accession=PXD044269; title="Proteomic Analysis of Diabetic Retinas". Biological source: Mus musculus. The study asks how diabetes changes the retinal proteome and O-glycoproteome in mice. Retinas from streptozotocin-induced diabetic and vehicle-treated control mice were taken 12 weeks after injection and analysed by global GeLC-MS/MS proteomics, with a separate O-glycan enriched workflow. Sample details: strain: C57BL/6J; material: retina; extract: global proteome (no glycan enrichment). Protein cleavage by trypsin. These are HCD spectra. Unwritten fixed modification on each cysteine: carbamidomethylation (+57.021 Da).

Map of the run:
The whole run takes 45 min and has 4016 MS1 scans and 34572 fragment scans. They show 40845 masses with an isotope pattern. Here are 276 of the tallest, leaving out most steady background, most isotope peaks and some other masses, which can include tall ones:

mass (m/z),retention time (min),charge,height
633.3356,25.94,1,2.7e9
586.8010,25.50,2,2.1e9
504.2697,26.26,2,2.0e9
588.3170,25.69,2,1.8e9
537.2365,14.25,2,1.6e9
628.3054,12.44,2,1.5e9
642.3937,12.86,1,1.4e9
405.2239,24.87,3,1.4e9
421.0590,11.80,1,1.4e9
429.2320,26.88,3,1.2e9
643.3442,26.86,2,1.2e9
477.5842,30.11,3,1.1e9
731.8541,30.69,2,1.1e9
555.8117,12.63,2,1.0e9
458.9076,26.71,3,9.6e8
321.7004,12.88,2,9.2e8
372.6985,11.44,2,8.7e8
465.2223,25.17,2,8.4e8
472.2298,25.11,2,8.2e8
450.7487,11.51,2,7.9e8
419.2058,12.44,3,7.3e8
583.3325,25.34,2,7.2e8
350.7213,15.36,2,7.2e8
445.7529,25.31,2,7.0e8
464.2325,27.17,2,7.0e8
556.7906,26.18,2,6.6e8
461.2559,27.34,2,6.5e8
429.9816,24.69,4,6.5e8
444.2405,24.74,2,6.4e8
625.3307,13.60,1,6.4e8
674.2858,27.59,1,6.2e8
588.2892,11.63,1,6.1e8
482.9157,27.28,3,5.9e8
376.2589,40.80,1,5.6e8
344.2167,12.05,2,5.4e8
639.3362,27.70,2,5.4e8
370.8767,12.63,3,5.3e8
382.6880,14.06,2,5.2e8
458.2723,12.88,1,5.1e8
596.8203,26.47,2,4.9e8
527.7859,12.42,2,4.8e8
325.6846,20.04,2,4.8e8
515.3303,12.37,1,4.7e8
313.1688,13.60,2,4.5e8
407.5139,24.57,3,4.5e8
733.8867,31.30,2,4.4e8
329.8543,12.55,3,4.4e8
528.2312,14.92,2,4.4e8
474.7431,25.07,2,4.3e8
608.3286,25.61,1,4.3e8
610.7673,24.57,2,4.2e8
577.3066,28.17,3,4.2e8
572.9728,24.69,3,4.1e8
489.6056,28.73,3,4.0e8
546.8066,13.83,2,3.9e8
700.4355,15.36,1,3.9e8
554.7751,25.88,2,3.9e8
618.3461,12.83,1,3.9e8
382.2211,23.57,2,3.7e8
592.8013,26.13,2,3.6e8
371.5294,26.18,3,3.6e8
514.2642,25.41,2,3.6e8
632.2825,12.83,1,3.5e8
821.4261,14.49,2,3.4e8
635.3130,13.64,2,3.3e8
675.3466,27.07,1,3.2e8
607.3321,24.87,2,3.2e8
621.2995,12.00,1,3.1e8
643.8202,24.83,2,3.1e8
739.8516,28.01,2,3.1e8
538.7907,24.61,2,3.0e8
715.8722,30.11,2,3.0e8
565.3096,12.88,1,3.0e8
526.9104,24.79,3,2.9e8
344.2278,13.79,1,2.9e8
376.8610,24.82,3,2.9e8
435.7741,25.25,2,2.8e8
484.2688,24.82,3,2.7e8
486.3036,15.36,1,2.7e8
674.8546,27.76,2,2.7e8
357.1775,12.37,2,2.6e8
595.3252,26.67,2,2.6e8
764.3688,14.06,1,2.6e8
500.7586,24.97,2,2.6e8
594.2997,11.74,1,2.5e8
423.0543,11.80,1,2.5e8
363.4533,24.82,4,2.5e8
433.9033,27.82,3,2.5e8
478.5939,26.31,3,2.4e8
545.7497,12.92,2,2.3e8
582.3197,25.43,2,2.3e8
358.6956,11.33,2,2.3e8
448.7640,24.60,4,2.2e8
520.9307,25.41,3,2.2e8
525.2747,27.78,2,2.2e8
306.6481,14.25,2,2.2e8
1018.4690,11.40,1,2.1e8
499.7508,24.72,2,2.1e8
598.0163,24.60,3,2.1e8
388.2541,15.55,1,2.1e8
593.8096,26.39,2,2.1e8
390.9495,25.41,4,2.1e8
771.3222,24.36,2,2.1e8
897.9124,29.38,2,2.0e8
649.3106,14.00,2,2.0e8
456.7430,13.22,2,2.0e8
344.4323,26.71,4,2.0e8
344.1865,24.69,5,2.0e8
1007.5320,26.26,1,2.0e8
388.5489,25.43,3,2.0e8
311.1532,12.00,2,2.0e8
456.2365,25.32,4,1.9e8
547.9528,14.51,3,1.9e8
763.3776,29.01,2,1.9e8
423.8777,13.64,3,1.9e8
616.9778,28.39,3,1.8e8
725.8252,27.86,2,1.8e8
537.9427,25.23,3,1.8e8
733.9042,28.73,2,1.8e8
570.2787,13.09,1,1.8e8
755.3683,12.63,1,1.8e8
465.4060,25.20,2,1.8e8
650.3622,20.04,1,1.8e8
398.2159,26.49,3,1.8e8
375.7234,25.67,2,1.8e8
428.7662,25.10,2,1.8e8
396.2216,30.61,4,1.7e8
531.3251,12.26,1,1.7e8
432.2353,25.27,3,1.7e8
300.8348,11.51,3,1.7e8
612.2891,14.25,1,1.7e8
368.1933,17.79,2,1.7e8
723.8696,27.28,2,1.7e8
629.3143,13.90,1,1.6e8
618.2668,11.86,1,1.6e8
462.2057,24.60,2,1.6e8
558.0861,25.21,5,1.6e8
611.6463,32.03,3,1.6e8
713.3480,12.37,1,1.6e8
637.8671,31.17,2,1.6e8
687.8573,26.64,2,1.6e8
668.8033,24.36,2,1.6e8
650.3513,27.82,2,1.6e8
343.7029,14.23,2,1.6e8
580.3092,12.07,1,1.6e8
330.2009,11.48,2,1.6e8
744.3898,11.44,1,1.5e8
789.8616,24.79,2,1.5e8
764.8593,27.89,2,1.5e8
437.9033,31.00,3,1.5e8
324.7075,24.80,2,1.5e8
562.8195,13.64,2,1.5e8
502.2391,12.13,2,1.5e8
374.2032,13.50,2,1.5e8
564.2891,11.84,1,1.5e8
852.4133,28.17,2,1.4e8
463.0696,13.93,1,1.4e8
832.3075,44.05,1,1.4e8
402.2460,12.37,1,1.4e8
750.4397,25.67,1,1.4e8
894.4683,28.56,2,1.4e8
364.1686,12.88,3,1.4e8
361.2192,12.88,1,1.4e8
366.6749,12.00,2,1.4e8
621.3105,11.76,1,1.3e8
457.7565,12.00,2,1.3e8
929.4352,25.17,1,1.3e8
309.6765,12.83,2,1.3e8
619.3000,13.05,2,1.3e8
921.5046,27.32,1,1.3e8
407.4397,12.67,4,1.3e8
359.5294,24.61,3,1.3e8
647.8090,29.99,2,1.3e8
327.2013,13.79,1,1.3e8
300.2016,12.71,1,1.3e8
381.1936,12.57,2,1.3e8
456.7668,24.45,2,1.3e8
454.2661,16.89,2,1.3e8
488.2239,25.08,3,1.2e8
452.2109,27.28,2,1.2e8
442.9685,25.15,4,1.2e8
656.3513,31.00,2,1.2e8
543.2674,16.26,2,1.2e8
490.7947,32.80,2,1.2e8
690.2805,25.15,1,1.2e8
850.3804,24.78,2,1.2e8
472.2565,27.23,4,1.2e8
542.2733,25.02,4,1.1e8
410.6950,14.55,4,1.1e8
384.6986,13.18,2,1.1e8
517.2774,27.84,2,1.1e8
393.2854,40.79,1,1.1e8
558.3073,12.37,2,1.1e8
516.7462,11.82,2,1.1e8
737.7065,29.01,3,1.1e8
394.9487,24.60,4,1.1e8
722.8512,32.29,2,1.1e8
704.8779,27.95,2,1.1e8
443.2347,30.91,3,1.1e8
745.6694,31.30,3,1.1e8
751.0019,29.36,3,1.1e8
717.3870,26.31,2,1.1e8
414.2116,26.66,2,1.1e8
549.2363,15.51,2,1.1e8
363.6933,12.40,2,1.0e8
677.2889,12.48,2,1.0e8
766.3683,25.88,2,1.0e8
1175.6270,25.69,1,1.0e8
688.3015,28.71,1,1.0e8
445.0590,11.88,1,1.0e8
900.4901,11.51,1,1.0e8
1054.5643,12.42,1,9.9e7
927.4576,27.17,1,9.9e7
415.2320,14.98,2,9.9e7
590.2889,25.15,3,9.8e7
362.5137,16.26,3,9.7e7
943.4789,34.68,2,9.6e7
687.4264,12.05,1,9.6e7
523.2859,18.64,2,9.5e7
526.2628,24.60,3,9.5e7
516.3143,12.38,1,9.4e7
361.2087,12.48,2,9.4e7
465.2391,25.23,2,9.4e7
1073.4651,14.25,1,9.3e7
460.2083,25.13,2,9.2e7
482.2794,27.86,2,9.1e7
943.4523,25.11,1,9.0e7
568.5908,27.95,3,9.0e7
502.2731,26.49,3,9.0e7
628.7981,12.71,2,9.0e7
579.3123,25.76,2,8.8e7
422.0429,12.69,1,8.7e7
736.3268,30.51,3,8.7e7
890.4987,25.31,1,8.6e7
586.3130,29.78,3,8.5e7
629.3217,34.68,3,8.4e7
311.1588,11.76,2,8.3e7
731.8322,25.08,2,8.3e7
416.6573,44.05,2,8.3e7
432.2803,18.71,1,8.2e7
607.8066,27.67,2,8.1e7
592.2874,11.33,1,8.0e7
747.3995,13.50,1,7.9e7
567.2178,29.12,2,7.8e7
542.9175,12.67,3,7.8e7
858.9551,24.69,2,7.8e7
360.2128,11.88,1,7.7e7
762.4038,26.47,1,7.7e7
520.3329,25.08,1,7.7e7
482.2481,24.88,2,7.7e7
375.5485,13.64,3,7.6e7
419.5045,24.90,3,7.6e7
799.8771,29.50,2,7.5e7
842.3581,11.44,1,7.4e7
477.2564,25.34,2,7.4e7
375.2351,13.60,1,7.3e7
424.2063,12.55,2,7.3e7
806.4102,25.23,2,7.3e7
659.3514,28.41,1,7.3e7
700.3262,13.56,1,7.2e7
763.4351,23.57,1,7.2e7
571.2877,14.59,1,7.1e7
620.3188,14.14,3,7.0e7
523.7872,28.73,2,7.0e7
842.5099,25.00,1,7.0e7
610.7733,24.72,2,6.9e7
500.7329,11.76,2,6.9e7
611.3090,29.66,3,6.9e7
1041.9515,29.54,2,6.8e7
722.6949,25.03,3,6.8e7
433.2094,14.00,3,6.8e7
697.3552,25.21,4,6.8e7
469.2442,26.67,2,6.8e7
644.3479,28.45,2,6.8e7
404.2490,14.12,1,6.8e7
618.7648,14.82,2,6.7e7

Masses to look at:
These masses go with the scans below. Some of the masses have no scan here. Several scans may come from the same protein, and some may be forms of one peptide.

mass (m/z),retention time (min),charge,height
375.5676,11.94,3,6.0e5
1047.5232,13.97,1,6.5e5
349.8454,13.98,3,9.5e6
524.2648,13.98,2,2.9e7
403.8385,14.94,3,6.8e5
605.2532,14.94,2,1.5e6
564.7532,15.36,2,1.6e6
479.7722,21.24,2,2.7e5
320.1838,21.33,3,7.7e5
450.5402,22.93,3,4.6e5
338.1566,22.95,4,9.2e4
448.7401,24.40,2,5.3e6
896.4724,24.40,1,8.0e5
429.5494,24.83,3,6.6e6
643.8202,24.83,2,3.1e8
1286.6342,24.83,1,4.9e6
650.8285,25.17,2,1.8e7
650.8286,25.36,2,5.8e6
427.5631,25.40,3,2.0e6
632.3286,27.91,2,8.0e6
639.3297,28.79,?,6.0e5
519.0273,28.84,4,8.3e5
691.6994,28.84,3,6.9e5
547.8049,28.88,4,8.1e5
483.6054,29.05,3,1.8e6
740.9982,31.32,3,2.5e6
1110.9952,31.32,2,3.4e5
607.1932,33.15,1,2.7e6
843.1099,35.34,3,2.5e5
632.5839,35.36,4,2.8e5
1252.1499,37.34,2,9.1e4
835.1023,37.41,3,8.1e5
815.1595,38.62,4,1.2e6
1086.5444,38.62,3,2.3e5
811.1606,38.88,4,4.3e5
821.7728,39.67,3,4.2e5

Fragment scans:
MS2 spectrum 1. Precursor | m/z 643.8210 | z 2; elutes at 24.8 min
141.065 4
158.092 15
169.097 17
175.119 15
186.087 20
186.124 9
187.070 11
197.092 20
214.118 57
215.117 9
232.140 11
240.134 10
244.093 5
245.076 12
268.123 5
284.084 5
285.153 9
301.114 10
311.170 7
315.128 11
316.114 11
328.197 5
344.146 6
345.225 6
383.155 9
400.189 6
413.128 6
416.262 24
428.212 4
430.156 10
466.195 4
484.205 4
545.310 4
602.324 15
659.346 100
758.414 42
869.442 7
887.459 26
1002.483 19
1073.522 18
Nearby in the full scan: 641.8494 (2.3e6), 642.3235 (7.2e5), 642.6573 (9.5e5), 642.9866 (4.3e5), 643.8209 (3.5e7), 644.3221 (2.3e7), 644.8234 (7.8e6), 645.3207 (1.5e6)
Proposed sequence: VNADEVGGEALGR - almost certain, 99%
Protein: Beta-globin (Hbb-bs, A8DUK4)
Peak annotations:
y1-NH3 158.092
y1 175.119
int NA 186.087
a2 186.124
int AD 187.070
b2-NH3 197.092
b2 214.118
y2 232.140
int GGE 244.093
int DE 245.076
b3 285.153
int NAD 301.114
int GGEA 315.128
int ADE 316.114
y3-NH3 328.197
int DEV 344.146
y3 345.225
b4-NH3 383.155
y4 416.262
int NADE 430.156
y6 602.324
y7 659.346
y8 758.414
y9-H2O 869.442
y9 887.459
y10 1002.483
y11 1073.522

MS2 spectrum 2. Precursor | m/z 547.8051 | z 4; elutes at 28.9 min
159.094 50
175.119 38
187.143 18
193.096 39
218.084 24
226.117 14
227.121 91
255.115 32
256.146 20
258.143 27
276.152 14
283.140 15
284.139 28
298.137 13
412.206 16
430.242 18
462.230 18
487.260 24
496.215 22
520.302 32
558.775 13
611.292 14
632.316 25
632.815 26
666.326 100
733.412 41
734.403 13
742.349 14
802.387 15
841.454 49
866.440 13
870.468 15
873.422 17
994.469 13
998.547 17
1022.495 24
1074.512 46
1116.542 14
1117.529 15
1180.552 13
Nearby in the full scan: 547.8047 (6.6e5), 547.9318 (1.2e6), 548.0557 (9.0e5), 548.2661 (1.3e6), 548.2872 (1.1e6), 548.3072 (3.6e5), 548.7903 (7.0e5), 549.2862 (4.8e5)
Proposed sequence: TKLIFVLGNKPLTSEENER - about even, 60%
Protein: Predicted gene 5938 (Gm5938, A2AEN9), if the peptide is right
Peak annotations:
y1 175.119
b18-H2O++ 998.547
y9 1074.512

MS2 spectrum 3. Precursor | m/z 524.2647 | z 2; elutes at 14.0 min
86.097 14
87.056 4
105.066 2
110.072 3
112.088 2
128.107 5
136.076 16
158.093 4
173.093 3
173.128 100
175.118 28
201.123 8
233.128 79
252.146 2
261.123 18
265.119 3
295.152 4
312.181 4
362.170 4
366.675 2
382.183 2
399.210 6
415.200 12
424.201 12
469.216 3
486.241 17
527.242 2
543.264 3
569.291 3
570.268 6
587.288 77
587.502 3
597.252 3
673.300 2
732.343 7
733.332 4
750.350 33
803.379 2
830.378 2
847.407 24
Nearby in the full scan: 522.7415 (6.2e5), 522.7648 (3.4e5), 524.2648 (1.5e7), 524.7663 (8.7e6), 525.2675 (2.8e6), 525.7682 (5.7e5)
Proposed sequence: SIPYTSSHR - almost certain, 99%
Protein: Gamma-crystallin A (Cryga, P04345)
Peak annotations:
L/I immonium 86.097
H immonium 110.072
R-NH3 immonium 112.088
Y immonium 136.076
y1-NH3 158.093
a2 173.128
y1 175.118
b2 201.123
int PY-CO 233.128
int PY 261.123
int YT 265.119
y2-NH3 295.152
y2 312.181
int PYT 362.170
y6-H2O++ 366.675
y3-NH3 382.183
y3 399.210
y7-H2O++ 415.200
y7++ 424.201
y4-NH3 469.216
y4 486.241
y5-NH3 570.268
y5 587.288
y6-H2O 732.343
y6-NH3 733.332
y6 750.350
y7-NH3 830.378
y7 847.407

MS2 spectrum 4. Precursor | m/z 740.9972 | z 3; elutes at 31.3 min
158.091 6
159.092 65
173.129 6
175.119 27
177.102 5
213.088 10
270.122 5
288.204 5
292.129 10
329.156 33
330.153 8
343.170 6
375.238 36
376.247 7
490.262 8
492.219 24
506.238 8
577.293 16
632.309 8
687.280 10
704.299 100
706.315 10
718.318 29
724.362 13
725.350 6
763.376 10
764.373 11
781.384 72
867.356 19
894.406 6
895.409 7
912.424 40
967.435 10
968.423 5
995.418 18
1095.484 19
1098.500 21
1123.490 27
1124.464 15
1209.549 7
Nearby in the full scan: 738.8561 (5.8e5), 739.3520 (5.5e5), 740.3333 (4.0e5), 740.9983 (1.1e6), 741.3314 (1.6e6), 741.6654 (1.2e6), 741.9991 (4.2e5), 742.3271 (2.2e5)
Proposed sequence: RGDYPDYQQWMGFSDSIR - almost certain, 99%
Protein: Gamma-crystallin A (Cryga, P04345)
Peak annotations:
y1-NH3 158.091
W immonium 159.092
y1 175.119
int PD 213.088
y2 288.204
int YQ 292.129
b3 329.156
y3 375.238
y4 490.262
b4 492.219
y5 577.293
b6-NH3 687.280
b6 704.299
y6 724.362
y7-H2O 763.376
y7 781.384
b7 867.356
y8-H2O 894.406
y8-H2O isotope 895.409
y8 912.424
b8 995.418
a9 1095.484
y9 1098.500
b9 1123.490

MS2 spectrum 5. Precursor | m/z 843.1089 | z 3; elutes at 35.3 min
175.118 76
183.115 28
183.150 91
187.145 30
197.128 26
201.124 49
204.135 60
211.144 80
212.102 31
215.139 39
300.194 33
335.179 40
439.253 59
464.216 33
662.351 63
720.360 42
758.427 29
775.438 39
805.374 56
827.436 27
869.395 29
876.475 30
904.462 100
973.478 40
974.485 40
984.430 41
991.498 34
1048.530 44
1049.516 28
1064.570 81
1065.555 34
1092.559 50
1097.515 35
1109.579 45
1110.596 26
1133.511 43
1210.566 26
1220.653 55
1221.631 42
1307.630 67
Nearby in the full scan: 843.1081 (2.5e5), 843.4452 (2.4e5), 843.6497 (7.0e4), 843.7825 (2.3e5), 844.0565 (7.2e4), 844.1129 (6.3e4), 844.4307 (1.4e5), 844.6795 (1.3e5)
Proposed sequence: RIQTYLESTKPIIDLYEEMGK - almost certain, 99%
Protein: UMP-CMP kinase (Cmpk1, Q9DBP5)
Peak annotations:
y2 204.135
y3 335.179
int PIID 439.253
y4 464.216
b5 662.351
b6-NH3 758.427
b6 775.438
y7 869.395
b8-NH3 974.485
y8 984.430
b8 991.498
a9 1064.570
y18++ 1065.555
b9 1092.559
y9 1097.515
b10 1220.653
y11 1307.630

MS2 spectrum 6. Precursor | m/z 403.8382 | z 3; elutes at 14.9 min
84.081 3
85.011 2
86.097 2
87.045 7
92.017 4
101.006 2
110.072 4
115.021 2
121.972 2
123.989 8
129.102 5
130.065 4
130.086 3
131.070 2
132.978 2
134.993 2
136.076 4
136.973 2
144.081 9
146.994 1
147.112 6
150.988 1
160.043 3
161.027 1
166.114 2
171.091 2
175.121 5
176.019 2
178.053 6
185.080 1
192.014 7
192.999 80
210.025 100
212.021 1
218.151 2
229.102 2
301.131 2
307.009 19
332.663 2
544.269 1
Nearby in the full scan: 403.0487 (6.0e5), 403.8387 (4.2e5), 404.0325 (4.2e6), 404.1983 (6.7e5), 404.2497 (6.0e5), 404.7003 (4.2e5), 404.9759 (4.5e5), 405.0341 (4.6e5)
Proposed sequence: YHDWGAM[+15.9949]DAK - highly likely, 90%
Protein: Gamma-crystallin A (Cryga, P04345)
Peak annotations:
K-NH3 immonium 84.081
H immonium 110.072
y1-H2O 129.102
y1-NH3 130.086
Y immonium 136.076
y1 147.112
y2 218.151
b2 301.131
y6-CH4SO 544.269

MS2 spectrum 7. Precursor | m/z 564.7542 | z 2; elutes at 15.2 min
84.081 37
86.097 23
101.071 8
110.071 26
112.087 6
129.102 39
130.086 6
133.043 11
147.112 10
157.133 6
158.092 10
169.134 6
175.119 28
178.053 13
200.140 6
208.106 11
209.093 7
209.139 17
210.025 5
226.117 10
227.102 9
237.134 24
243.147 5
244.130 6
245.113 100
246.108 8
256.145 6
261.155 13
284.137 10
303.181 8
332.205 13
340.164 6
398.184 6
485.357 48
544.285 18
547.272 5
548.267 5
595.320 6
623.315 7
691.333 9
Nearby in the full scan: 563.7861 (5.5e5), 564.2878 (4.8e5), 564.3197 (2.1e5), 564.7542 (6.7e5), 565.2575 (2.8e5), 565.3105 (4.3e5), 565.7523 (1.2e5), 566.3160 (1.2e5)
Proposed sequence: HVLGTDTCPE - highly likely, 90%
Protein: Predicted gene 5938 (Gm5938, A2AEN9)
Peak annotations:
L/I immonium 86.097
H immonium 110.071
C(cam) immonium 133.043
a2 209.139
y2-H2O 227.102
b2 237.134
y2 245.113
b3-H2O 332.205
a6 595.320
b6 623.315

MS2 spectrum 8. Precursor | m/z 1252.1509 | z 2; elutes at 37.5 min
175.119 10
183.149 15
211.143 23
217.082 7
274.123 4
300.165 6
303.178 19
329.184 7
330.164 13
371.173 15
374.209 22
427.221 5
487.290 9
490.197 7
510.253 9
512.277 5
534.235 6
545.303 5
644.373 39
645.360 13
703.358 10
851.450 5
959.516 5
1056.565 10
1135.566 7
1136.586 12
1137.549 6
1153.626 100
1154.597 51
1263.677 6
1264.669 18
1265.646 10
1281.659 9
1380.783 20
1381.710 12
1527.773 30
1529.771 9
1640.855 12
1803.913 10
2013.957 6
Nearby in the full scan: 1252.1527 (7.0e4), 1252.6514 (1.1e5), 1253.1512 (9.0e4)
Proposed sequence: TDLCPIYIFVQPPSLDVLEQR - almost certain, 99%
Protein: Guanylate kinase (Guk1, Q64520)
Peak annotations:
y1 175.119
int PI-CO 183.149
int PI 211.143
b2 217.082
int LC 274.123
y2 303.178
b3 330.164
int LCP 371.173
int PIY 374.209
int PIYI 487.290
b4 490.197
int PPSLD 510.253
int CPIY 534.235
y4 545.303
y5 644.373
y8 959.516
y9 1056.565
y10-NH3 1136.586
y10 1153.626
y11-H2O 1263.677
y11-NH3 1264.669
b13-NH3 1527.773

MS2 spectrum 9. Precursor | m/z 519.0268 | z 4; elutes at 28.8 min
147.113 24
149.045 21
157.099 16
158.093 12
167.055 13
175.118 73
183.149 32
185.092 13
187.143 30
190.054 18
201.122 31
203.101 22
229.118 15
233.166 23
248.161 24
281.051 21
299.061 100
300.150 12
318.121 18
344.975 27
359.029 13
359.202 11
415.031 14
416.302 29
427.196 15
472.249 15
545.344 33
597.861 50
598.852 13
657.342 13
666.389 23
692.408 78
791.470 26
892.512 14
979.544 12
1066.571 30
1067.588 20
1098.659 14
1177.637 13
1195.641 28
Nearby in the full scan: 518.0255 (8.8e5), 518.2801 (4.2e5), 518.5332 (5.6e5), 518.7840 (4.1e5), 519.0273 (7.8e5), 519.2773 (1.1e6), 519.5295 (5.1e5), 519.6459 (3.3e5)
Proposed sequence: TTIFTDAKESSTVFELKR - almost certain, 99%
Protein: Elongin-B (Elob, P62869)
Peak annotations:
y1-NH3 158.093
y1 175.118
b2-H2O 185.092
b2 203.101
y3 416.302
y4 545.344
y5 692.408
y6 791.470
y7 892.512
y8 979.544
y9 1066.571
y10-H2O 1177.637
y10 1195.641

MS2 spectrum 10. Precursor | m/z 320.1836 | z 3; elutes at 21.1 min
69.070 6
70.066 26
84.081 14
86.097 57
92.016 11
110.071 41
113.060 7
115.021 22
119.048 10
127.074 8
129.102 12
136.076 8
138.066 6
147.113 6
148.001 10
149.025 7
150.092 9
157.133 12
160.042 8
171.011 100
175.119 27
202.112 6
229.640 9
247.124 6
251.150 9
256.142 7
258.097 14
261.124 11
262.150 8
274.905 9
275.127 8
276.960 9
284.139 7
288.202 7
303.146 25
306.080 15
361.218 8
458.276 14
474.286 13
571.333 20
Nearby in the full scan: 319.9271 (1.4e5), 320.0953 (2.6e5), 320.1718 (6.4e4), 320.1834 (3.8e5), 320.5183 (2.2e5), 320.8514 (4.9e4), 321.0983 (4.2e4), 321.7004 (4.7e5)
Proposed sequence: HHPLWLR - highly likely, 90%
Protein: Uncharacterized protein (Abcg4, Q9CU34)
Peak annotations:
P immonium 70.066
L/I immonium 86.097
H immonium 110.071
b2++ 138.066
y1 175.119
b2 275.127
y2 288.202
y3 474.286

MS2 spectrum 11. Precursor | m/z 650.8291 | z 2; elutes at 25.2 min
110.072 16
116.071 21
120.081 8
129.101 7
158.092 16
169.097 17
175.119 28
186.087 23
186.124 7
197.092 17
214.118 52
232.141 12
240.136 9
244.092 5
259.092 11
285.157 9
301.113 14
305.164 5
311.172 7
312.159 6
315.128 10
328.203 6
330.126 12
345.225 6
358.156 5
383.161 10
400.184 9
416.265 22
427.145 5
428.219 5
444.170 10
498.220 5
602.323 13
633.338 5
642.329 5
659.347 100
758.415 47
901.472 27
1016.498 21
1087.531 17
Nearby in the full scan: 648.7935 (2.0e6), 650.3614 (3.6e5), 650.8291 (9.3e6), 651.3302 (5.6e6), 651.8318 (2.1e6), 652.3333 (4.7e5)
Against scan 1, this peptide measures about 14.02 Da heavier. Shared peaks include scan 1's b3, y1, y2, y3, y4, y6, y7 and y8. Shifted by that mass: scan 1's y9 to 901.472, y10 to 1016.498, y11 to 1087.531.
Proposed sequence: VNADE[+14.0157]VGGEALGR - highly likely, 90%
Protein: Beta-globin (Hbb-bs, A8DUK4)
Peak annotations:
y1-NH3 158.092
y1 175.119
int NA 186.087
a2 186.124
b2-NH3 197.092
b2 214.118
y2 232.141
int GGE 244.092
int DE[+14.0157] 259.092
b3 285.157
int NAD 301.113
int GGEA 315.128
y3-NH3 328.203
y3 345.225
b4-NH3 383.161
b4 400.184
y4 416.265
int NADE[+14.0157] 444.170
y6 602.323
y7-NH3 642.329
y7 659.347
y8 758.415
y9 901.472
y10 1016.498
y11 1087.531

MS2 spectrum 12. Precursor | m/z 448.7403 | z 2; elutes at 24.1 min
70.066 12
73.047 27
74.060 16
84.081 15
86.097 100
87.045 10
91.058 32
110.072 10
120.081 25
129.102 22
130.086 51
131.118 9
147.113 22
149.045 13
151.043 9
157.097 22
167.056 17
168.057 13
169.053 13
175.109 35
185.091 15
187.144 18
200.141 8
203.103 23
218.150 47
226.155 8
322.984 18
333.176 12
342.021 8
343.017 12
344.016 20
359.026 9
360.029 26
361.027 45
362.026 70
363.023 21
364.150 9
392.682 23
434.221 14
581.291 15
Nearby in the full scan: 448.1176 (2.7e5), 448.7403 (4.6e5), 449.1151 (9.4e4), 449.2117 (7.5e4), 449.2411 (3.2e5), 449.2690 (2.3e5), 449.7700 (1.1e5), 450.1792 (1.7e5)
Proposed sequence: TTIFTDAK - almost certain, 99%
Protein: Elongin-B (Elob, P62869)
Peak annotations:
a1 74.060
K-NH3 immonium 84.081
L/I immonium 86.097
F immonium 120.081
y1-H2O 129.102
y1-NH3 130.086
y1 147.113
a2 175.109
b2-H2O 185.091
y2-H2O 200.141
b2 203.103
y2 218.150
y3 333.176
int FTD 364.150
y4 434.221
y5 581.291

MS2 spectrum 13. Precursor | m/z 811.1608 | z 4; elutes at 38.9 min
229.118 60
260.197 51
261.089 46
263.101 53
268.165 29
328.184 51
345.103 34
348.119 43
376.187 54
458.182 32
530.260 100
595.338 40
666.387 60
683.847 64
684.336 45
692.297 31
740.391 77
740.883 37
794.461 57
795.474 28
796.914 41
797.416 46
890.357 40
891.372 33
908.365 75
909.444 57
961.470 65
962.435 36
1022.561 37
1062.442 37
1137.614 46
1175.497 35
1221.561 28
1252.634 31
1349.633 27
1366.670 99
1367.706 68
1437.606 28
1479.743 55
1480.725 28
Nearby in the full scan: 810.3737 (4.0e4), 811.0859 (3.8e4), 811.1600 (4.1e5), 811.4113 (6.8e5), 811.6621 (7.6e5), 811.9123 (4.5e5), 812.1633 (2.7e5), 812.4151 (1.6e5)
Proposed sequence: TDMESSKEPGLFDLVIINDDLDKAYATLK - highly likely, 90%
Protein: Guanylate kinase (Guk1, Q64520)
Peak annotations:
int DL 229.118
y2 260.197
int ME 261.089
int FD 263.101
int PGL 268.165
int DLV 328.184
int NDD 345.103
b3 348.119
int LFD 376.187
int PGLFD 530.260
y5 595.338
y6 666.387
y12++ 683.847
y13++ 740.391
b8-H2O 890.357
b8 908.365
b10 1062.442
y10 1137.614
y11 1252.634
y12-NH3 1349.633
y12 1366.670
b13 1437.606
y13 1479.743

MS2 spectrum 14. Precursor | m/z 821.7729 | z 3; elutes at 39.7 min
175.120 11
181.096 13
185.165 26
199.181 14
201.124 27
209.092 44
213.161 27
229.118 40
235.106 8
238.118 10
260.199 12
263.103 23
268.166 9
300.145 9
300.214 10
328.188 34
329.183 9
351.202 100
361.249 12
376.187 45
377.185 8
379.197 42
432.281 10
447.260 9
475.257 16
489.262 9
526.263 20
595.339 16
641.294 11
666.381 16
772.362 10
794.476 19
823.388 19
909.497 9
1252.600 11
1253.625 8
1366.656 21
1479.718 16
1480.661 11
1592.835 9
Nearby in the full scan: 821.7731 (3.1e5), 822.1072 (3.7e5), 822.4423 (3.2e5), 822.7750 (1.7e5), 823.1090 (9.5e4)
Compared with scan 13, this peptide measures about 778.32 Da lighter. Recurring here: that scan's y2, y5 and y6.
Proposed sequence: EPGLFDLVIINDDLDKAYATLK - highly likely, 90%
Protein: Guanylate kinase (Guk1, Q64520)
Peak annotations:
b2-H2O 209.092
y2 260.199
int PGL 268.166
int DLV 328.188
y3 361.249
int LFD 376.187
b4-H2O 379.197
y4 432.281
int FDLV 475.257
b5-H2O 526.263
y5 595.339
b6-H2O 641.294
y6 666.381
y7 794.476
y8 909.497
y14 1592.835

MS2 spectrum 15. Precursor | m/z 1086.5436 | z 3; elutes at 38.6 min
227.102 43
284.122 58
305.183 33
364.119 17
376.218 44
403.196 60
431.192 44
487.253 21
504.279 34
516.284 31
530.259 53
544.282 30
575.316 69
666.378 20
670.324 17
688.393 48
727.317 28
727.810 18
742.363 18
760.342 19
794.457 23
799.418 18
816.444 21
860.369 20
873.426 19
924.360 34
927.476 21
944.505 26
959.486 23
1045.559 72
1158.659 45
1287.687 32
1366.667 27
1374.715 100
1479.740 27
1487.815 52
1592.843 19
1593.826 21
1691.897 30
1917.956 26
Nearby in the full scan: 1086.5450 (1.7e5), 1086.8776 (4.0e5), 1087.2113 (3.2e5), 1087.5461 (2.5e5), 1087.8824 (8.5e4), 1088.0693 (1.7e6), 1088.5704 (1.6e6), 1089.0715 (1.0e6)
Against scan 13, the neutral mass is about 15.99 Da heavier. Shared peaks include that scan's y6, y12 and y13. Moved by the same mass: scan 13's b3 to 364.119, b8 to 924.360.
Proposed sequence: TDM[+15.9949]ESSKEPGLFDLVIINDDLDKAYATLK - highly likely, 90%
Protein: Guanylate kinase (Guk1, Q64520)
Peak annotations:
int EPG 284.122
b3 364.119
int PGLFD 530.259
y6 666.378
b13++ 727.317
y7 794.457
b8 924.360
y23-NH3++ 1287.687
y12 1366.667
y25-NH3++ 1374.715
y13 1479.740
y14 1592.843
y15 1691.897

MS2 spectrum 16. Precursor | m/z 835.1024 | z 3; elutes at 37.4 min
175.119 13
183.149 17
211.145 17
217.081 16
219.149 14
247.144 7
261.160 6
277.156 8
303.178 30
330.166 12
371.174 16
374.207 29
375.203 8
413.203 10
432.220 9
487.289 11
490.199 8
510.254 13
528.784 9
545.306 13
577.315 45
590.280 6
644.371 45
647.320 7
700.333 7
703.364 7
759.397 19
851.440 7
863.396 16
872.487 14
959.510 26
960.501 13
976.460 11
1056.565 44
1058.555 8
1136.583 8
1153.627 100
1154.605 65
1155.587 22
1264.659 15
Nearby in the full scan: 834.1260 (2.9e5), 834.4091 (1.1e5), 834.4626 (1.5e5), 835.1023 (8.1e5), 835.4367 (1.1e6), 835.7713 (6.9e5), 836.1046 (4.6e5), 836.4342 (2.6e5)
The same neutral mass as scan 8, at another charge and at about the same time. The peaks in common include that scan's b4, y1, y2, y4, y5, y8, y9 and y10.
Proposed sequence: TDLCPIYIFVQPPSLDVLEQR - almost certain, 99%
Protein: Guanylate kinase (Guk1, Q64520)
Peak annotations:
y1 175.119
int PI-CO 183.149
int PI 211.145
b2 217.081
int FV-CO 219.149
int FV 247.144
int IF 261.160
int IY 277.156
y2 303.178
b3 330.166
int LCP 371.174
int PIY 374.207
int FVQ 375.203
int PSLD 413.203
y3 432.220
int PIYI 487.289
b4 490.199
int PPSLD 510.254
y9++ 528.784
y4 545.306
y10++ 577.315
y5 644.371
b6 700.333
y6 759.397
b7 863.396
y7 872.487
y8 959.510
y9 1056.565
y10-NH3 1136.583
y10 1153.627
y11-NH3 1264.659

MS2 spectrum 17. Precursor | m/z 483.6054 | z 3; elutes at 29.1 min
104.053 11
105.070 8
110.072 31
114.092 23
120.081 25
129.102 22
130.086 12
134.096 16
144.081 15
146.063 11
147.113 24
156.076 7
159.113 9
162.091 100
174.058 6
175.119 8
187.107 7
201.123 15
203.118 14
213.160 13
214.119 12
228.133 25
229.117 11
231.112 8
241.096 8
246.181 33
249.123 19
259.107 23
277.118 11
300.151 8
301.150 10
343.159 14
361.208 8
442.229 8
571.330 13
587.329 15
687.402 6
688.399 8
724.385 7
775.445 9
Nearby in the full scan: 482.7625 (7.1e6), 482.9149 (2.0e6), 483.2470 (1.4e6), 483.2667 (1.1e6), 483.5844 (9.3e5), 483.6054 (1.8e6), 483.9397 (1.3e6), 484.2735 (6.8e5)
Proposed sequence: unknown

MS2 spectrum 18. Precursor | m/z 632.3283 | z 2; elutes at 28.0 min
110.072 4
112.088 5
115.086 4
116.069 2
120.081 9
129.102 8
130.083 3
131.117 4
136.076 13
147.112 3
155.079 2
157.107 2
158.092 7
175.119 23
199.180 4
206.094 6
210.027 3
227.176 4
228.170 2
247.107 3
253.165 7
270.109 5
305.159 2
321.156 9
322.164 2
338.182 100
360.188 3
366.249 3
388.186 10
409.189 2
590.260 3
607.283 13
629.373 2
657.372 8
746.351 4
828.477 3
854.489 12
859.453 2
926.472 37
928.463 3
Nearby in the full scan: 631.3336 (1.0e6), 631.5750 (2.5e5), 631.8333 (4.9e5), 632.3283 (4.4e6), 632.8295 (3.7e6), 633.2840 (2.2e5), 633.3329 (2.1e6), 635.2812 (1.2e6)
Proposed sequence: [-17.0265]-QYLLRPGDYR - highly likely, 90%
Protein: Gamma-crystallin A (Cryga, P04345)
Peak annotations:
R-NH3 immonium 112.088
Y immonium 136.076
y1-H2O 157.107
y1-NH3 158.092
y1 175.119
int LL-CO 199.180
int LL 227.176
a2 247.107
int PGD 270.109
y2-NH3 321.156
y2 338.182
a3 360.188
b3 388.186
y5-NH3 590.260
y5 607.283
a5 629.373
b5 657.372
y6-NH3 746.351
b8 926.472

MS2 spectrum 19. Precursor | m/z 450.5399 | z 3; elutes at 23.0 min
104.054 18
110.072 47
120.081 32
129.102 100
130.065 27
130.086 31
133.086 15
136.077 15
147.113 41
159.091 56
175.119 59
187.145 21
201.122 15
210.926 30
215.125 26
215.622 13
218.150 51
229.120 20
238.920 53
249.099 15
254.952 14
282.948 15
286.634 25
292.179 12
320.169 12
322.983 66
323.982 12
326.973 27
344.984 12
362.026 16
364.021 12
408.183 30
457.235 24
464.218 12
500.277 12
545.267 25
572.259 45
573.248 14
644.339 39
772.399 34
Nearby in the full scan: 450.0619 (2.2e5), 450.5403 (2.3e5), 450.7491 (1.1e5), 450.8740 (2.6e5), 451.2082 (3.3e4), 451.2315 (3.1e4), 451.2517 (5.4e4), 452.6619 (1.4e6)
Proposed sequence: RYHDWGAMDAK - almost certain, 99%
Protein: Gamma-crystallin A (Cryga, P04345)
Peak annotations:
M immonium 104.054
H immonium 110.072
y1-H2O 129.102
y1-NH3 130.086
Y immonium 136.077
y1 147.113
W immonium 159.091
y2-NH3 201.122
y2 218.150
b3++ 229.120
b4++ 286.634
a2 292.179
b2 320.169
b6++ 408.183
b3 457.235
y4 464.218
b4 572.259

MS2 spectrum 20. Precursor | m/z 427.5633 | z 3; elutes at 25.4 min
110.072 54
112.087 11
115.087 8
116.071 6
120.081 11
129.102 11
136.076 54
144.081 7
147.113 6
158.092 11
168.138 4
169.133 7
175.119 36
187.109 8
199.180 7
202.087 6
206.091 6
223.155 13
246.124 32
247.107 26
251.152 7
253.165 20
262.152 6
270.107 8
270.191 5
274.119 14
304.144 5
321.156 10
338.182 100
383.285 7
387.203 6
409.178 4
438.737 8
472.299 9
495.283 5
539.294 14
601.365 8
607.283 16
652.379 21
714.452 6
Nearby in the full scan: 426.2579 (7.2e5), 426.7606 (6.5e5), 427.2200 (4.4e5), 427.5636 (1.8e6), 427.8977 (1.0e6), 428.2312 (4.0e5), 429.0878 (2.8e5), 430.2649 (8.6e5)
Compared with scan 18, the neutral mass is about 17.03 Da heavier. Shared peaks include scan 18's y1, y2 and y5.
Proposed sequence: QYLLRPGDYR - almost certain, 99%
Protein: Gamma-crystallin A (Cryga, P04345)
Peak annotations:
R-NH3 immonium 112.087
Y immonium 136.076
y1-NH3 158.092
y1 175.119
y4-NH3++ 247.107
int PGD 270.107
int LR 270.191
b2-H2O 274.119
y5++ 304.144
y2-NH3 321.156
y2 338.182
b3-H2O 387.203
y7++ 438.737
y8++ 495.283
y5 607.283

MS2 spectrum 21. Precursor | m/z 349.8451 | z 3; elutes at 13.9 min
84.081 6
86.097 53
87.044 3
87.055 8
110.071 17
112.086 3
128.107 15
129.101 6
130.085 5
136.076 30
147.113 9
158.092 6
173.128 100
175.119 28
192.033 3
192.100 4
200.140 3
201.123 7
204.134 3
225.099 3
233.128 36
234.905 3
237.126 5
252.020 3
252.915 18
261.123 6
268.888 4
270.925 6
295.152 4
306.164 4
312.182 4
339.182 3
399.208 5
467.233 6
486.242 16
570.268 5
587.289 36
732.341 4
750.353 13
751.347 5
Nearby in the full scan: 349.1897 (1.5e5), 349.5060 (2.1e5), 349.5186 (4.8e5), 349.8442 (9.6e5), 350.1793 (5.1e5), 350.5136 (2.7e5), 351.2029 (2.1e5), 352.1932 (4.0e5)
Same neutral mass as scan 3, in a different charge state and at about the same time. Shared peaks include scan 3's b2, y1, y3, y4, y5 and y6.
Proposed sequence: SIPYTSSHR - almost certain, 99%
Protein: Gamma-crystallin A (Cryga, P04345)
Peak annotations:
L/I immonium 86.097
H immonium 110.071
R-NH3 immonium 112.086
Y immonium 136.076
y1-NH3 158.092
a2 173.128
y1 175.119
b2 201.123
int SH 225.099
int PY-CO 233.128
int PY 261.123
y2-NH3 295.152
y3 399.208
y4 486.242
y5-NH3 570.268
y5 587.289
y6-H2O 732.341
y6 750.353

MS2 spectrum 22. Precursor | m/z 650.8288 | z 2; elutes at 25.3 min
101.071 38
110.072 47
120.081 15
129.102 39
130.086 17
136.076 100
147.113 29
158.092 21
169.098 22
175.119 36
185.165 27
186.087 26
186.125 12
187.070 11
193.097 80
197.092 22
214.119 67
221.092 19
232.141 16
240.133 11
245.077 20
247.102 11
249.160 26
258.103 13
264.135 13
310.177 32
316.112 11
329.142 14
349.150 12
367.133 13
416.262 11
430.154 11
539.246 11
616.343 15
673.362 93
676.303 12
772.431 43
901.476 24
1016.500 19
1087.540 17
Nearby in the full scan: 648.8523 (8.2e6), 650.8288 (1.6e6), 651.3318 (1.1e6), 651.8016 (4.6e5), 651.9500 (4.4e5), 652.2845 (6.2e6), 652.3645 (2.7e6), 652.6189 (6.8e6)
Same precursor as scan 11 and at about the same time. A modification may sit on another residue here, which would move the fragments between the two sites. Shared peaks include that scan's b2, y1, y2, y4, y9, y10 and y11.
Proposed sequence: VNADEVGGE[+14.0157]ALGR - highly likely, 90%
Protein: Beta-globin (Hbb-bs, A8DUK4)
Peak annotations:
y1-NH3 158.092
y1 175.119
a2 186.125
b2-NH3 197.092
b2 214.119
y2 232.141
int ADE 316.112
y4 416.262
int NADE 430.154
y6 616.343
y7 673.362
y8 772.431
y9 901.476
y10 1016.500
y11 1087.540

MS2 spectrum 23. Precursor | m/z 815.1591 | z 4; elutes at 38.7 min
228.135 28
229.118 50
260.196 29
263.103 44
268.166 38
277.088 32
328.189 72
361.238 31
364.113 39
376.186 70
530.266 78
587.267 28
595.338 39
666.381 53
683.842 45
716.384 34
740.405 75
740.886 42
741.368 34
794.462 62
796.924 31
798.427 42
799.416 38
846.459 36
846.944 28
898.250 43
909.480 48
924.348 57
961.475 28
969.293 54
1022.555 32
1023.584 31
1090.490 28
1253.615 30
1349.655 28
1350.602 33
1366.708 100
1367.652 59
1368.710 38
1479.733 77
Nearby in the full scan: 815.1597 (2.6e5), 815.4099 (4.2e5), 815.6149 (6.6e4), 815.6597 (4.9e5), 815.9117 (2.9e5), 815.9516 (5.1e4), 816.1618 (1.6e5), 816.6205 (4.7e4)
The same neutral mass as scan 15, at another charge and at about the same time. Shared peaks include that scan's b3, b8, y6, y7 and y13.
Proposed sequence: TDM[+15.9949]ESSKEPGLFDLVIINDDLDKAYATLK - highly likely, 90%
Protein: Guanylate kinase (Guk1, Q64520)
Peak annotations:
y2 260.196
int PGL 268.166
y3 361.238
b3 364.113
int LFD 376.186
b11-H2O++ 587.267
y5 595.338
y6 666.381
y12++ 683.842
y7 794.462
y14++ 796.924
y15++ 846.459
y8 909.480
b8 924.348
y12-NH3 1349.655
y12 1366.708
y13 1479.733

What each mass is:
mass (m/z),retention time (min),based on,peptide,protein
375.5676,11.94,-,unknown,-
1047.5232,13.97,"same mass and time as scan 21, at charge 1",SIPYTSSHR,Cryga
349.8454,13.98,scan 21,SIPYTSSHR,Cryga
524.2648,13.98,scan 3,SIPYTSSHR,Cryga
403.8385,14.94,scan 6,YHDWGAM[+15.9949]DAK,Cryga
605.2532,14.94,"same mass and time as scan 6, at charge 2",YHDWGAM[+15.9949]DAK,Cryga
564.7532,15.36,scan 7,HVLGTDTCPE,Predicted gene 5938 (A2AEN9)
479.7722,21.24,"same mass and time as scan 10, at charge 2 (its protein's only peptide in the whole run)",HHPLWLR,Abcg4 (rests on one peptide)
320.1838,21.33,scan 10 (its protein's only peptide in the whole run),HHPLWLR,Abcg4 (rests on one peptide)
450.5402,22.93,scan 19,RYHDWGAMDAK,Cryga
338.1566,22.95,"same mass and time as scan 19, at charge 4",RYHDWGAMDAK,Cryga
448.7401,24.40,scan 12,TTIFTDAK,Elob
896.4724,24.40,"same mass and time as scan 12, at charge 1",TTIFTDAK,Elob
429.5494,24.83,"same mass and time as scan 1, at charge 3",VNADEVGGEALGR,Hbb-bs
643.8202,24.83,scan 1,VNADEVGGEALGR,Hbb-bs
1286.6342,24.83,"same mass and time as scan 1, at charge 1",VNADEVGGEALGR,Hbb-bs
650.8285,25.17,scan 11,VNADE[+14.0157]VGGEALGR,Hbb-bs
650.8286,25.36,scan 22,VNADEVGGE[+14.0157]ALGR,Hbb-bs
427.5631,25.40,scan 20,QYLLRPGDYR,Cryga
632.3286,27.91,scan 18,[-17.0265]-QYLLRPGDYR,Cryga
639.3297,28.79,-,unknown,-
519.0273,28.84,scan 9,TTIFTDAKESSTVFELKR,Elob
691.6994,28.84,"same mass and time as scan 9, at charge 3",TTIFTDAKESSTVFELKR,Elob
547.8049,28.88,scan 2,TKLIFVLGNKPLTSEENER (uncertain),"Predicted gene 5938 (A2AEN9), if the peptide is right"
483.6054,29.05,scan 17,unknown,-
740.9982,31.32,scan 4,RGDYPDYQQWMGFSDSIR,Cryga
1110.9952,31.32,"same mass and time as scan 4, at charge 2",RGDYPDYQQWMGFSDSIR,Cryga
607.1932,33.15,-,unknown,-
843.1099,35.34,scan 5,RIQTYLESTKPIIDLYEEMGK,Cmpk1
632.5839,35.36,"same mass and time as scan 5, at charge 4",RIQTYLESTKPIIDLYEEMGK,Cmpk1
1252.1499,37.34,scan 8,TDLCPIYIFVQPPSLDVLEQR,Guk1
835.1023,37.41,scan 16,TDLCPIYIFVQPPSLDVLEQR,Guk1
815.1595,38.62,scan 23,TDM[+15.9949]ESSKEPGLFDLVIINDDLDKAYATLK,Guk1
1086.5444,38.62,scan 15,TDM[+15.9949]ESSKEPGLFDLVIINDDLDKAYATLK,Guk1
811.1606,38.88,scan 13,TDMESSKEPGLFDLVIINDDLDKAYATLK,Guk1
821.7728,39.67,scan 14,EPGLFDLVIINDDLDKAYATLK,Guk1

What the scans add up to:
- Scans 3, 4, 6, 18, 19, 20 and 21: 5 peptides of Gamma-crystallin A (Cryga, P04345). These scans cover residues 60-77, 81-89 and 143-163 of its 174 residues.
- Scans 8, 13, 14, 15, 16 and 23: 3 peptides of Guanylate kinase (Guk1, Q64520). These scans cover residues 113-133 and 154-182 of its 198 residues.
- Scans 9 and 12: 2 peptides of Elongin-B (Elob, P62869). These scans cover residues 12-29 of its 118 residues.